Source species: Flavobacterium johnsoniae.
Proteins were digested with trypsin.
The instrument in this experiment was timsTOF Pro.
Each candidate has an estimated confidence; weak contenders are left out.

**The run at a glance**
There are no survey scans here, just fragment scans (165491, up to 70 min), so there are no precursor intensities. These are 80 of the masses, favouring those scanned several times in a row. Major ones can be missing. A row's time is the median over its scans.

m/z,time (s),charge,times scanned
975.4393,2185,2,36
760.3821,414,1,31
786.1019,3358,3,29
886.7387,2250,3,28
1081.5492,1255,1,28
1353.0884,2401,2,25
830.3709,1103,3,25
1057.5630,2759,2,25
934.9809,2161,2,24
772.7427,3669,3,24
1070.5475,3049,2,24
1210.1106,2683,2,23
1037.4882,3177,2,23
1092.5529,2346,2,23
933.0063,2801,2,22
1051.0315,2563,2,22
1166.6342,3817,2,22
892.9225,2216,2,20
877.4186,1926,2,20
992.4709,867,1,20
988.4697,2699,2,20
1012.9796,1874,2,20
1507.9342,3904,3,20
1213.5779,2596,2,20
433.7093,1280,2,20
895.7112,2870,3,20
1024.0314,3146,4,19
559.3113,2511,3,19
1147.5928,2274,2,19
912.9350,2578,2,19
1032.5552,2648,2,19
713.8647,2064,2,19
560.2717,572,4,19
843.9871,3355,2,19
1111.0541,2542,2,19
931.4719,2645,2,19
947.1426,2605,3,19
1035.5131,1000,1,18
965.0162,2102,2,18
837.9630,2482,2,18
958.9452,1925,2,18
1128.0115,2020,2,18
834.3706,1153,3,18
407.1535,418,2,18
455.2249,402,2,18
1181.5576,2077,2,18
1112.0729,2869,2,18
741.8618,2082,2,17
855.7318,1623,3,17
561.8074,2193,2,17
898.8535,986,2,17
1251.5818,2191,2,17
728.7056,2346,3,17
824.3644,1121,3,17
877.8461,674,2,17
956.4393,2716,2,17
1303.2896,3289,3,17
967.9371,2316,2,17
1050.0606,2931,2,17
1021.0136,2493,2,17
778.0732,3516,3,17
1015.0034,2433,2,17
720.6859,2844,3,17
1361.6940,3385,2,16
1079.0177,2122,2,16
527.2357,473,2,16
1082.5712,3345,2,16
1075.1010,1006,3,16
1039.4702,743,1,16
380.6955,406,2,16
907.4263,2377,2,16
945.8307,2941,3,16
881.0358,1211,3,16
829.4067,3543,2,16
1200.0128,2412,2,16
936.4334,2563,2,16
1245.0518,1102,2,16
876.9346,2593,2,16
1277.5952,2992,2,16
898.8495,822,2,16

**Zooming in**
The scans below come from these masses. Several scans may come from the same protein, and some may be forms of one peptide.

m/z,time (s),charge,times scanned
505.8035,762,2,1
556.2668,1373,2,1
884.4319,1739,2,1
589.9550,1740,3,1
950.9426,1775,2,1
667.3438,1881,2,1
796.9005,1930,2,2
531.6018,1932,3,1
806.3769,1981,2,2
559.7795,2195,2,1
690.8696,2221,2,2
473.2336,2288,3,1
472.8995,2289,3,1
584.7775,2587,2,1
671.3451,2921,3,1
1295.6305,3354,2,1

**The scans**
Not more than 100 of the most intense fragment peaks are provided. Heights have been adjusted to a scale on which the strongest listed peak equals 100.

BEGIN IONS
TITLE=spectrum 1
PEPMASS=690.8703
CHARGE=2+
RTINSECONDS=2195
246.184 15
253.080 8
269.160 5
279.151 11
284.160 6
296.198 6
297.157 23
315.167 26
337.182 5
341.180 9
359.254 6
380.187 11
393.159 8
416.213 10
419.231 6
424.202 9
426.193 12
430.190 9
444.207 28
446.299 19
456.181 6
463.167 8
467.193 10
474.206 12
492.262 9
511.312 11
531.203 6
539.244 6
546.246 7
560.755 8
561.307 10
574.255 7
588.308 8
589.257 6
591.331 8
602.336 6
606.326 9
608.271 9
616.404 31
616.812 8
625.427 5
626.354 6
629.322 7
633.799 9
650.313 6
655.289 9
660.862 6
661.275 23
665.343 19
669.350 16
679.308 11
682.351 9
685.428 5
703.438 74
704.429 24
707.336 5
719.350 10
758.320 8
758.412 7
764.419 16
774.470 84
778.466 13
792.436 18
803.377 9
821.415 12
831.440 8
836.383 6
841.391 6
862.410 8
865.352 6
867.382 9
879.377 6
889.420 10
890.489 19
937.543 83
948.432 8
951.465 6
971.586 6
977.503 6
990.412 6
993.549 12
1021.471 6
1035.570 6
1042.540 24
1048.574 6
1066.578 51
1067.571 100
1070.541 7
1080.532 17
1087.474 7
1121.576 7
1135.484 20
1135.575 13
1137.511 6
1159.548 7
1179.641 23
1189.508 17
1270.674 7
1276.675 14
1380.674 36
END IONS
Peptide call: NSIEYASGLSIVK
Confidence: 0.99
Source protein: Iron complex transport system substrate-binding protein (SAMN05444388_10364, A0A1M5KHX9)
Assigned peaks: 246.184 y2, 446.299 y4, 616.404 y6, 703.438 y7, 774.470 y8, 937.543 y9, 1066.578 y10, 1179.641 y11, 315.167 b3, 444.207 b4, 1135.575 b11, 685.428 y7-H2O, 1048.574 y10-H2O, 297.157 b3-H2O, 426.193 b4-H2O, 589.257 b5-H2O, 661.275 b6-NH3, 416.213 a4, 682.351 precursor-NH3^2+

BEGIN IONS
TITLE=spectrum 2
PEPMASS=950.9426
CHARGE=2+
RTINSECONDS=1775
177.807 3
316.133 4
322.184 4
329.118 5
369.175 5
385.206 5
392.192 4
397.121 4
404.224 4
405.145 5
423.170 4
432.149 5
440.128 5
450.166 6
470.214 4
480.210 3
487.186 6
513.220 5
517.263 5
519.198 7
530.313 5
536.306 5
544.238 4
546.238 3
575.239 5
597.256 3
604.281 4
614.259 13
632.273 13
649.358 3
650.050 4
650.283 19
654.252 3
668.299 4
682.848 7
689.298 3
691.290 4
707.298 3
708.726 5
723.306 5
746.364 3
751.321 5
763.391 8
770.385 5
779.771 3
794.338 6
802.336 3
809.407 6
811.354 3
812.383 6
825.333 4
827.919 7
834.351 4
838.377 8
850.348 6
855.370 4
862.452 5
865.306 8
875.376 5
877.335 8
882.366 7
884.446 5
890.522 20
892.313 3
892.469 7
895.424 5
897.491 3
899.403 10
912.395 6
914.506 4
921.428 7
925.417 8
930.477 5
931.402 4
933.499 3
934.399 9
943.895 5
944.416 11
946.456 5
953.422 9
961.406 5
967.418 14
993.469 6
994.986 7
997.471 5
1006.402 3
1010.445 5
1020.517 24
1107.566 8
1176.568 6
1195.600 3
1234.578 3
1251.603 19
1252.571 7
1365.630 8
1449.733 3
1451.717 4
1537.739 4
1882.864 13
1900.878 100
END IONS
Peptide call: SC[Carbamidomethyl]TTSIGSSASVNNNVFR
Confidence: 0.99
Source protein: Surface antigen BspA-like (Fjoh_3983, A5FCS8)
Assigned peaks: 322.184 y2, 763.391 y6, 862.452 y7, 1020.517 y9, 1107.566 y10, 1251.603 y12, 682.848 y13^2+, 1451.717 y14, 450.166 b4, 650.283 b6, 707.298 b7, 794.338 b8, 1252.571 b13, 404.224 y3-NH3, 746.364 y6-NH3, 1176.568 y11-H2O, 1234.578 y12-NH3, 432.149 b4-H2O, 632.273 b6-H2O, 689.298 b7-H2O, 934.399 b10-H2O, 1900.878 precursor

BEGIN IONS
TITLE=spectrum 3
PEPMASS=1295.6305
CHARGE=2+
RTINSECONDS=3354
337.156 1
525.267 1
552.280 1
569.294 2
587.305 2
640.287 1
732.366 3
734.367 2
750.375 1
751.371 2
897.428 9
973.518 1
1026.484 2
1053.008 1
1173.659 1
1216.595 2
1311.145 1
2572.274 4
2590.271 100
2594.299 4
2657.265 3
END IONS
Peptide call: EVSGITYFPETNIIYTLEDSGNK
Confidence: 0.90
Source protein: Hypothetical lipoprotein (Fjoh_4930, A5FA36)
Assigned peaks: 1026.484 y9, 734.367 y13^2+, 1053.008 y18^2+, 587.305 b6, 750.375 b7, 897.428 b8, 569.294 b6-H2O, 732.366 b7-H2O, 2590.271 precursor

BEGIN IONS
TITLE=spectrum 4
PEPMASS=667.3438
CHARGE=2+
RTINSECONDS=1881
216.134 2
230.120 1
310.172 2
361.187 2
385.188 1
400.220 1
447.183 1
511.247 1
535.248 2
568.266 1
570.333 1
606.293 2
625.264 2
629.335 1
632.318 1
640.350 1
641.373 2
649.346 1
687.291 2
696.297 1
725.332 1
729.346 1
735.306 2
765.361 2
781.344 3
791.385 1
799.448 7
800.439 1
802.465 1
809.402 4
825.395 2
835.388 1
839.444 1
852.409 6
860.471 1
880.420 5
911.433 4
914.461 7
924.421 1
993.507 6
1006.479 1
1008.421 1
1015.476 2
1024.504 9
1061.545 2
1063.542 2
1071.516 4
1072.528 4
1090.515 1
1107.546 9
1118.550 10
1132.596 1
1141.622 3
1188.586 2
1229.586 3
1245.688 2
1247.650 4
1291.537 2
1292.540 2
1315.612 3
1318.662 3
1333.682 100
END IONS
Peptide call: SKGFDGTAFIYK
Confidence: 0.99
Source protein: Hypothetical lipoprotein (Fjoh_4930, A5FA36)
Assigned peaks: 310.172 y2, 570.333 y4, 641.373 y5, 799.448 y7, 400.220 y7^2+, 914.461 y8, 1061.545 y9, 1118.550 y10, 216.134 b2, 535.248 b5, 911.433 b9, 1024.504 b10, 1333.682 precursor

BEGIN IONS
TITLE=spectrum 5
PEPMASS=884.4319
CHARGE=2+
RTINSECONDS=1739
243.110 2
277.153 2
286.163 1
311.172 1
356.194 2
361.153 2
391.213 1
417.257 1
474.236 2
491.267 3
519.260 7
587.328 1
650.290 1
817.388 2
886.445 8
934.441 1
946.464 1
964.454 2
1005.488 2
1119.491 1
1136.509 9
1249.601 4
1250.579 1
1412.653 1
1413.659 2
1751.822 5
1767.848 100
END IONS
Peptide call: AGNIYIGDFGNNDNKR
Confidence: 0.90
Source protein: Hypothetical lipoprotein (Fjoh_4930, A5FA36)
Assigned peaks: 417.257 y3, 817.388 y7, 964.454 y8, 1136.509 y10, 1249.601 y11, 1412.653 y12, 243.110 b3, 356.194 b4, 519.260 b5, 946.464 y8-H2O, 1119.491 y10-NH3, 934.441 b9-NH3, 1767.848 precursor, 1413.659 y12 iso1

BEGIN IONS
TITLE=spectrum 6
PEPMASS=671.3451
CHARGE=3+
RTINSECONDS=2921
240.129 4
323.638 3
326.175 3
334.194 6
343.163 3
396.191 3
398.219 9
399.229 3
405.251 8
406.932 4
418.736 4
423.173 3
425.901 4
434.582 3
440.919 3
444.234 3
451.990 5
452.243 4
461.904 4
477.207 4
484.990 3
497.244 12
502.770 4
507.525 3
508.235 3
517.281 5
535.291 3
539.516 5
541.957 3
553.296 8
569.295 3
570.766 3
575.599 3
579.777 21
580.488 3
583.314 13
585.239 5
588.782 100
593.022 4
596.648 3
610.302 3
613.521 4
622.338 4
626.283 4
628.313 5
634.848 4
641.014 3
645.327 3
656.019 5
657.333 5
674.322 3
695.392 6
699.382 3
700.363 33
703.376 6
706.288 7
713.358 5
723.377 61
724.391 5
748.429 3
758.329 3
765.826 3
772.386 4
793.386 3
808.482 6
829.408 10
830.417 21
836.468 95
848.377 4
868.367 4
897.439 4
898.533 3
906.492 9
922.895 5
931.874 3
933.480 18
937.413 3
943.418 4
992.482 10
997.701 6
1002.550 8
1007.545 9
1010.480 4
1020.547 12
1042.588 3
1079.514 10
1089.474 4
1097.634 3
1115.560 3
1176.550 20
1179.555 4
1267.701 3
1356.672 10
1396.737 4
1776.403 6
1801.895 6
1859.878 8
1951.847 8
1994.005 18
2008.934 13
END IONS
Peptide call: IFHPDLLPSYEFTFASK
Confidence: 0.99
Source protein: Iron complex transport system substrate-binding protein (SAMN05444388_10364, A0A1M5KHX9)
Assigned peaks: 452.243 y4, 553.296 y5, 700.363 y6, 829.408 y7, 992.482 y8, 1079.514 y9, 1176.550 y10, 588.782 y10^2+, 645.327 y11^2+, 398.219 b3, 610.302 b5, 723.377 b6, 836.468 b7, 418.736 b7^2+, 1020.547 b9, 535.291 y5-H2O, 579.777 y10-H2O^2+, 1002.550 b9-H2O, 583.314 b10-H2O^2+, 396.191 internal-FTF

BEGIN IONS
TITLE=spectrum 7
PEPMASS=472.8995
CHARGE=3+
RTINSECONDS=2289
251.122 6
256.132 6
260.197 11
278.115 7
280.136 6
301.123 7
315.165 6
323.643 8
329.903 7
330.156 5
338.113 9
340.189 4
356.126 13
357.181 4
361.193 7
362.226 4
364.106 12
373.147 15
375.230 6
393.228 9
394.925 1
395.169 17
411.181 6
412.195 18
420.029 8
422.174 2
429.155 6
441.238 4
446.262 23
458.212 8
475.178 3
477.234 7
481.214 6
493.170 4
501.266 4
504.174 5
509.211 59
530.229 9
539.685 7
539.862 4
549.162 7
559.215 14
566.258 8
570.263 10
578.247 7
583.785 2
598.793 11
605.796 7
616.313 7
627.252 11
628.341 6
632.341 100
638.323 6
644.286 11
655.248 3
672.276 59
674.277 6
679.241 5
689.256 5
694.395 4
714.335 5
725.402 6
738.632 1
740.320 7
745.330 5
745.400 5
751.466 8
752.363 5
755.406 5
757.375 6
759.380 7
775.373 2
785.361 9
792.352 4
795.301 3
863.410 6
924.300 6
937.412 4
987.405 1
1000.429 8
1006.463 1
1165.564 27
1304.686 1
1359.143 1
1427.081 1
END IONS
Peptide call: DAHANYLWADLK
Confidence: 0.99
Source protein: Iron complex transport system substrate-binding protein (SAMN05444388_10364, A0A1M5KHX9)
Assigned peaks: 260.197 y2, 446.262 y4, 632.341 y5, 395.169 b4, 509.211 b5, 672.276 b6, 785.361 b7, 655.248 b6-NH3, 481.214 a5

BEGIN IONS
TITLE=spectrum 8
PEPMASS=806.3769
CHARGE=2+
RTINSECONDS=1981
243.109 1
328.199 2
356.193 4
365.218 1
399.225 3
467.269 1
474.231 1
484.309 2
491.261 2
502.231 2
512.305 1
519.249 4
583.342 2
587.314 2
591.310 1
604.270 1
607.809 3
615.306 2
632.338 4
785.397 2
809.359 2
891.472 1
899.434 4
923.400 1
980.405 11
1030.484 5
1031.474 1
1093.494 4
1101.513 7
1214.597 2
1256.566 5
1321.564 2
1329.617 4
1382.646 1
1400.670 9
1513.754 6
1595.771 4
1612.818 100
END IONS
Relative to scan 5, this peptide measures about 156.11 Da lighter. Recurring here: that scan's b3, b4 and b5. Shifted by that mass: scan 5's y10 to 980.405 (y9 here), y11 to 1093.494 (y10 here), y12 to 1256.566 (y11 here).
Peptide call: AGNIYIGDFGNNDNK
Confidence: 0.90
Source protein: Hypothetical lipoprotein (Fjoh_4930, A5FA36)
Assigned peaks: 604.270 y5, 923.400 y8, 980.405 y9, 1093.494 y10, 1256.566 y11, 243.109 b3, 356.193 b4, 519.249 b5, 632.338 b6, 502.231 b5-NH3, 615.306 b6-NH3, 328.199 a4, 491.261 a5

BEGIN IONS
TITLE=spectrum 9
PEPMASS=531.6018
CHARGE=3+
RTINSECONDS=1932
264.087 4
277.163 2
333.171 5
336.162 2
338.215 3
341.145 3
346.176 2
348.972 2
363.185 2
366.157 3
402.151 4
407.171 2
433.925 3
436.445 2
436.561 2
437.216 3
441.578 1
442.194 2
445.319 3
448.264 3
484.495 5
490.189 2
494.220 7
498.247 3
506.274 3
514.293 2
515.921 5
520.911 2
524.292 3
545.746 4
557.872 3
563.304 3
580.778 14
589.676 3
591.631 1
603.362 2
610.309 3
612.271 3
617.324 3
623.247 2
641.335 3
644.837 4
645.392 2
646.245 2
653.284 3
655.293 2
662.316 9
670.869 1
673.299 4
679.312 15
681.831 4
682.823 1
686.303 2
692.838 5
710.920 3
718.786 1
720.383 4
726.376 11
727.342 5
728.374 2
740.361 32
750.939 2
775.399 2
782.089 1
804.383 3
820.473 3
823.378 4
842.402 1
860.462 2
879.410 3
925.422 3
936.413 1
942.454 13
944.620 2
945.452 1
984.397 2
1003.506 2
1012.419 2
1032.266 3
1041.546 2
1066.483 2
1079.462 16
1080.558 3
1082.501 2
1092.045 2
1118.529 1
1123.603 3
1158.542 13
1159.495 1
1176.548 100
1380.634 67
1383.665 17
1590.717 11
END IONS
Peptide call: LVGFPHTDYISSEK
Confidence: 0.99
Source protein: Iron complex transport system substrate-binding protein (SAMN05444388_10364, A0A1M5KHX9)
Assigned peaks: 363.185 y3, 563.304 y5, 726.376 y6, 942.454 y8, 1176.548 y10, 662.316 y11^2+, 1380.634 y12, 740.361 y13^2+, 514.293 b5, 823.378 y7-H2O, 925.422 y8-NH3, 1158.542 y10-H2O, 681.831 y12-H2O^2+, 727.342 internal-PHTDYI

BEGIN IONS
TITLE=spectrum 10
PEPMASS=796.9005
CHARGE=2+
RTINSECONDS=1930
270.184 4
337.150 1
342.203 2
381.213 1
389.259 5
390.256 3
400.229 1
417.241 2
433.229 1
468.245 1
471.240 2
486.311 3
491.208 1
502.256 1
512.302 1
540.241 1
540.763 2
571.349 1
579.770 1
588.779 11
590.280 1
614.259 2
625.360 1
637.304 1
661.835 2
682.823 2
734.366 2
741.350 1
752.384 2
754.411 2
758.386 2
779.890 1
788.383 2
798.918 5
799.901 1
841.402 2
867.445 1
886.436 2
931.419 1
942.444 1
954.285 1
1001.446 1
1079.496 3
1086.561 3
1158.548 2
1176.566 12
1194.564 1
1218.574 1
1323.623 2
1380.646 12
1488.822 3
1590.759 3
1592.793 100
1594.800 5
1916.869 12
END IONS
The same neutral mass as scan 9, in a different charge state and at about the same time. The peaks in common include scan 9's y8, y10 and y12.
Peptide call: LVGFPHTDYISSEK
Confidence: 0.99
Source protein: Iron complex transport system substrate-binding protein (SAMN05444388_10364, A0A1M5KHX9)
Assigned peaks: 841.402 y7, 942.444 y8, 1079.496 y9, 1176.566 y10, 588.779 y10^2+, 1323.623 y11, 1380.646 y12, 270.184 b3, 867.445 b8, 1158.548 y10-H2O, 579.770 y10-H2O^2+, 788.383 precursor-NH3^2+, 1592.793 precursor, 614.259 internal-PHTDY

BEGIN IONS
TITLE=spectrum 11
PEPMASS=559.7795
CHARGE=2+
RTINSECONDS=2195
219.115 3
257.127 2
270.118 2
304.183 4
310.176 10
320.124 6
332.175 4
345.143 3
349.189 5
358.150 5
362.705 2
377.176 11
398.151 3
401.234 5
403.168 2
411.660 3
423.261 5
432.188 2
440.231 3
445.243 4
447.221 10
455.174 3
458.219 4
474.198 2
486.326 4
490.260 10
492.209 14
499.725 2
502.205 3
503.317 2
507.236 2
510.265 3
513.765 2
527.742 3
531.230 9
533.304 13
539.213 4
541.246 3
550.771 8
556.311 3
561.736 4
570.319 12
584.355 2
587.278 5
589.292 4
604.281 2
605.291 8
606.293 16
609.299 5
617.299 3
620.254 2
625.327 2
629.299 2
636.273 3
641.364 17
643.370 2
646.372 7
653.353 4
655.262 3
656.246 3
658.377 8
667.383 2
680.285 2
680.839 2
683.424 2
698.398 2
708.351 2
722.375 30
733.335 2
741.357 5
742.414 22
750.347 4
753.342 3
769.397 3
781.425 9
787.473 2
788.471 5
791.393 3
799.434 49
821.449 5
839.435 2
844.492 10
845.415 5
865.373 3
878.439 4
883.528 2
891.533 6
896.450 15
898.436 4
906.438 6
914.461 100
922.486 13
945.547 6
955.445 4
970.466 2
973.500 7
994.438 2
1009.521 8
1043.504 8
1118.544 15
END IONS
Compared with scan 4, the neutral mass is about 215.13 Da lighter. Recurring here: that scan's y2, y5, y7 and y8. Moved by the same mass: scan 4's b5 to 320.124 (b3 here).
Peptide call: GFDGTAFIYK
Confidence: 0.99
Source protein: Hypothetical lipoprotein (Fjoh_4930, A5FA36)
Assigned peaks: 310.176 y2, 423.261 y3, 641.364 y5, 742.414 y6, 799.434 y7, 914.461 y8, 320.124 b3, 362.705 y6-H2O^2+, 781.425 y7-H2O, 896.450 y8-H2O, 550.771 precursor-H2O^2+, 1118.544 precursor, 345.143 internal-DGTA

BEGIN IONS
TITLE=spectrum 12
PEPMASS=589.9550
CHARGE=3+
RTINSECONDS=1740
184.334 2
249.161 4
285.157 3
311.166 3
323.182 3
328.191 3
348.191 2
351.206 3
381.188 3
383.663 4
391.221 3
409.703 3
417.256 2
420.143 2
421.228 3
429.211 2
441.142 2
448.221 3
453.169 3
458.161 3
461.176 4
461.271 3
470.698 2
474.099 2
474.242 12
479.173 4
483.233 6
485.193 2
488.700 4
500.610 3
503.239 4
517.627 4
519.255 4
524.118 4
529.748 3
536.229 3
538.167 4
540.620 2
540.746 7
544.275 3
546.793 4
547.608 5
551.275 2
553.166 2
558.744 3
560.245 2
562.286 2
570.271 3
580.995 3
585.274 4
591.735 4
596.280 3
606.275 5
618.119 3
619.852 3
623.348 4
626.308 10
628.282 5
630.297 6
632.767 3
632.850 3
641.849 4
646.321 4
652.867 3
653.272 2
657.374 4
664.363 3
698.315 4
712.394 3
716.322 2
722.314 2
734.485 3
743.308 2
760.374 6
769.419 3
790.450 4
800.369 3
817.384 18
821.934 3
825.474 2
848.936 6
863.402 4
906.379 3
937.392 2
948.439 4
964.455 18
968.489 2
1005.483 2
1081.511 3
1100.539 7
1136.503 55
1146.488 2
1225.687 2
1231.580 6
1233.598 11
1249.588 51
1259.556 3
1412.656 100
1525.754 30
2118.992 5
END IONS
Same neutral mass as scan 5, at another charge and at about the same time. The peaks in common include that scan's b5, y3, y7, y8, y10, y11 and y12.
Peptide call: AGNIYIGDFGNNDNKR
Confidence: 0.99
Source protein: Hypothetical lipoprotein (Fjoh_4930, A5FA36)
Assigned peaks: 417.256 y3, 646.321 y5, 760.374 y6, 817.384 y7, 964.455 y8, 1136.503 y10, 1249.588 y11, 1412.656 y12, 1525.754 y13, 519.255 b5, 800.369 y7-NH3, 560.245 y10-NH3^2+, 1231.580 y11-H2O, 698.315 y12-NH3^2+, 285.157 internal-GNI, 448.221 internal-GNIY, 458.161 internal-NNDN

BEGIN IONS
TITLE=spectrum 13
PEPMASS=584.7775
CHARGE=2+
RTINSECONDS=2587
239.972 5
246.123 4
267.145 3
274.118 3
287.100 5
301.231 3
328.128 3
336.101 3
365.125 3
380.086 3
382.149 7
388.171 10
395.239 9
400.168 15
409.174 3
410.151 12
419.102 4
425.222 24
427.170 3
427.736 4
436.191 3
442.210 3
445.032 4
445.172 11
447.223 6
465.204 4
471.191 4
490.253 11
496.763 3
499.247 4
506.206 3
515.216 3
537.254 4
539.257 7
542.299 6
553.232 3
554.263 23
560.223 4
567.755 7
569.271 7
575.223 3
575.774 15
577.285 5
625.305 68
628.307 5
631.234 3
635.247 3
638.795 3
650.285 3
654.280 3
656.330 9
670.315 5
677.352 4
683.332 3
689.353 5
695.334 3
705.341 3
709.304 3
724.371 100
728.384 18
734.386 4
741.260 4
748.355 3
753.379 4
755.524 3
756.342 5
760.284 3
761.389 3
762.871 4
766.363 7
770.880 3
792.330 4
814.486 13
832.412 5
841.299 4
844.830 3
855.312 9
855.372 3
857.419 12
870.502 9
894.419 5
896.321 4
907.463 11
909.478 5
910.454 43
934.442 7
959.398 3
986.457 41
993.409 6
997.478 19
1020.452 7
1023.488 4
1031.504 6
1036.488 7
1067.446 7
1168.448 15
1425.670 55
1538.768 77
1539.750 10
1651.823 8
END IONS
Peptide call: GNSWVAEFMK
Confidence: 0.99
Source protein: Iron complex transport system substrate-binding protein (SAMN05444388_10364, A0A1M5KHX9)
Assigned peaks: 425.222 y3, 554.263 y4, 625.305 y5, 724.371 y6, 910.454 y7, 997.478 y8, 499.247 y8^2+, 447.223 y7-NH3^2+, 427.170 b4-H2O, 575.774 precursor-H2O^2+

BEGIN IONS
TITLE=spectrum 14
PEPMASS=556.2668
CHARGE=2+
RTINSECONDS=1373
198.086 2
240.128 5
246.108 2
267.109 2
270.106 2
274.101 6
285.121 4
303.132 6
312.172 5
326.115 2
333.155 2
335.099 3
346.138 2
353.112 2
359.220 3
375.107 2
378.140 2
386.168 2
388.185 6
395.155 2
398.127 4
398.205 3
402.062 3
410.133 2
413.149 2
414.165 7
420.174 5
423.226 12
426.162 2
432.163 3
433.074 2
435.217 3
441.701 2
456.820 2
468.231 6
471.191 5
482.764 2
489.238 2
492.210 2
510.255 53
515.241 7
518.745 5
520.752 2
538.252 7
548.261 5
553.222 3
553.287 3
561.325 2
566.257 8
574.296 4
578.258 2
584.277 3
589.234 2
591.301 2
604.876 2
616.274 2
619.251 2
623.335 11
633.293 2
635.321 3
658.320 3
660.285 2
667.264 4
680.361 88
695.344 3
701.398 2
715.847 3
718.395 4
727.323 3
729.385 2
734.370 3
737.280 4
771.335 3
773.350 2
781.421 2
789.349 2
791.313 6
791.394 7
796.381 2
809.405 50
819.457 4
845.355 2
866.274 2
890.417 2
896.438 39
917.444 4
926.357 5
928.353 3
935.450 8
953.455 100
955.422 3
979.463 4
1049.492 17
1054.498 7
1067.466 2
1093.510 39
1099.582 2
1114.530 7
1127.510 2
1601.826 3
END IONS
Peptide call: GTGSEGLSFEK
Confidence: 0.99
Source protein: Iron complex transport system substrate-binding protein (SAMN05444388_10364, A0A1M5KHX9)
Assigned peaks: 423.226 y3, 510.255 y4, 623.335 y5, 312.172 y5^2+, 680.361 y6, 809.405 y7, 896.438 y8, 953.455 y9, 1054.498 y10, 303.132 b4, 791.394 y7-H2O, 935.450 y9-H2O, 468.231 y9-H2O^2+, 518.745 y10-H2O^2+, 198.086 b3-H2O, 285.121 b4-H2O, 414.165 b5-H2O, 471.191 b6-H2O, 584.277 b7-H2O, 246.108 internal-TGS, 274.101 internal-GSE

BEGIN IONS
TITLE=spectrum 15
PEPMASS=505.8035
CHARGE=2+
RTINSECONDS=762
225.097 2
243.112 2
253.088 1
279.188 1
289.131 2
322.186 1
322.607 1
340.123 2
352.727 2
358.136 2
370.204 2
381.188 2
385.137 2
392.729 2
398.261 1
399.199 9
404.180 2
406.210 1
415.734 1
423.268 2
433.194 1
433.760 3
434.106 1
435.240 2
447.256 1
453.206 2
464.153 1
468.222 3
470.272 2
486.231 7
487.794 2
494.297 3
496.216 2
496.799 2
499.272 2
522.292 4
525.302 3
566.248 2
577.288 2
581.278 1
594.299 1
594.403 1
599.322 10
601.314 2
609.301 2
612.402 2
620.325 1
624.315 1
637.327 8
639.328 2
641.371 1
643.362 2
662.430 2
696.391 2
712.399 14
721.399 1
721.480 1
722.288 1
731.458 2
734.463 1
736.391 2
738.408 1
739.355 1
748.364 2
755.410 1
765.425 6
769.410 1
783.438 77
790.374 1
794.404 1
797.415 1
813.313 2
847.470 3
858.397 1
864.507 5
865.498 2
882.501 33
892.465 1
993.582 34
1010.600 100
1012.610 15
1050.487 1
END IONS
Peptide call: KVALLSHDK
Confidence: 0.99
Source protein: Hypothetical lipoprotein (Fjoh_4930, A5FA36)
Assigned peaks: 399.199 y3, 486.231 y4, 599.322 y5, 712.399 y6, 783.438 y7, 882.501 y8, 612.402 b6, 864.507 b8, 381.188 y3-H2O, 468.222 y4-H2O, 765.425 y7-H2O, 594.403 b6-H2O, 731.458 b7-H2O, 847.470 b8-NH3, 496.799 precursor-H2O^2+, 1010.600 precursor, 225.097 internal-SH, 340.123 internal-SHD, 453.206 internal-LSHD

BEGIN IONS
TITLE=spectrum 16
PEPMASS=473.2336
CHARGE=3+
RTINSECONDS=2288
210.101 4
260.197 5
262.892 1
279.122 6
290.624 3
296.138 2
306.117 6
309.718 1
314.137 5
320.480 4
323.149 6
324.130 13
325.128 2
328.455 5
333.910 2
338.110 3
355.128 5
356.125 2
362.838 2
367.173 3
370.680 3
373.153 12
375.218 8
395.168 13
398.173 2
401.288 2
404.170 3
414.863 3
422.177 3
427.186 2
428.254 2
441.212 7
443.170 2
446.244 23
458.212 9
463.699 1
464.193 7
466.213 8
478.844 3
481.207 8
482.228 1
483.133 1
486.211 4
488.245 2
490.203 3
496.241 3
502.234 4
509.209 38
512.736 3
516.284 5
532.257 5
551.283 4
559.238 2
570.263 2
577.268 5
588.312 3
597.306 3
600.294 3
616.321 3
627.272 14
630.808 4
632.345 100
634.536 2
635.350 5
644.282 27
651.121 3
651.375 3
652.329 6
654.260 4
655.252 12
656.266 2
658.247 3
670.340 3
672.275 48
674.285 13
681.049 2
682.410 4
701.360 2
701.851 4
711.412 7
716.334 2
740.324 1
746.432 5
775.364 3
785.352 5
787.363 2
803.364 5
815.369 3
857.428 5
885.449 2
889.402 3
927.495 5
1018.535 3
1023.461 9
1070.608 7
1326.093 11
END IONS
Peptide call: DAHANYLWADLK at M+1
Confidence: 0.99
Source protein: Iron complex transport system substrate-binding protein (SAMN05444388_10364, A0A1M5KHX9)
Assigned peaks: 260.197 y2, 375.218 y3, 632.345 y5, 324.130 b3, 395.168 b4, 509.209 b5, 672.275 b6, 785.352 b7, 428.254 y4-H2O, 306.117 b3-H2O, 654.260 b6-H2O, 655.252 b6-NH3, 512.736 b9-H2O^2+, 296.138 a3, 367.173 a4, 644.282 a6, 323.149 internal-HAN, 373.153 internal-WAD, 486.211 internal-HANY

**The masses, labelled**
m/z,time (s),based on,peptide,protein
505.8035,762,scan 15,KVALLSHDK,Hypothetical lipoprotein (A5FA36)
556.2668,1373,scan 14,GTGSEGLSFEK,Iron complex transport system substrate-binding protein (A0A1M5KHX9)
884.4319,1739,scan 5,AGNIYIGDFGNNDNKR,Hypothetical lipoprotein (A5FA36)
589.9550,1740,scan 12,AGNIYIGDFGNNDNKR,Hypothetical lipoprotein (A5FA36)
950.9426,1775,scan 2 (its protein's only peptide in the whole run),SC[Carbamidomethyl]TTSIGSSASVNNNVFR,Surface antigen BspA-like (A5FCS8) (rests on one peptide)
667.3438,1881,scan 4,SKGFDGTAFIYK,Hypothetical lipoprotein (A5FA36)
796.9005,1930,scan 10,LVGFPHTDYISSEK,Iron complex transport system substrate-binding protein (A0A1M5KHX9)
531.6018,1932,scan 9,LVGFPHTDYISSEK,Iron complex transport system substrate-binding protein (A0A1M5KHX9)
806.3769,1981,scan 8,AGNIYIGDFGNNDNK,Hypothetical lipoprotein (A5FA36)
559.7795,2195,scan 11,GFDGTAFIYK,Hypothetical lipoprotein (A5FA36)
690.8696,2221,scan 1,NSIEYASGLSIVK,Iron complex transport system substrate-binding protein (A0A1M5KHX9)
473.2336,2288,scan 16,DAHANYLWADLK at M+1,Iron complex transport system substrate-binding protein (A0A1M5KHX9)
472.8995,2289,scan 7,DAHANYLWADLK,Iron complex transport system substrate-binding protein (A0A1M5KHX9)
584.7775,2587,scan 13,GNSWVAEFMK,Iron complex transport system substrate-binding protein (A0A1M5KHX9)
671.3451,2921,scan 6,IFHPDLLPSYEFTFASK,Iron complex transport system substrate-binding protein (A0A1M5KHX9)
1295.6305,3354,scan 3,EVSGITYFPETNIIYTLEDSGNK,Hypothetical lipoprotein (A5FA36)

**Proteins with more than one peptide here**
- Scans 1, 6, 7, 9, 10, 13, 14 and 16: 6 peptides of Iron complex transport system substrate-binding protein (SAMN05444388_10364, A0A1M5KHX9). These scans cover residues 36-48, 116-129, 256-288 and 362-378 of its 380 residues.
- Scans 3, 4, 5, 8, 11, 12 and 15: 6 peptides of Hypothetical lipoprotein (Fjoh_4930, A5FA36). These scans cover residues 36-58, 92-107, 170-181 and 219-227 of its 286 residues.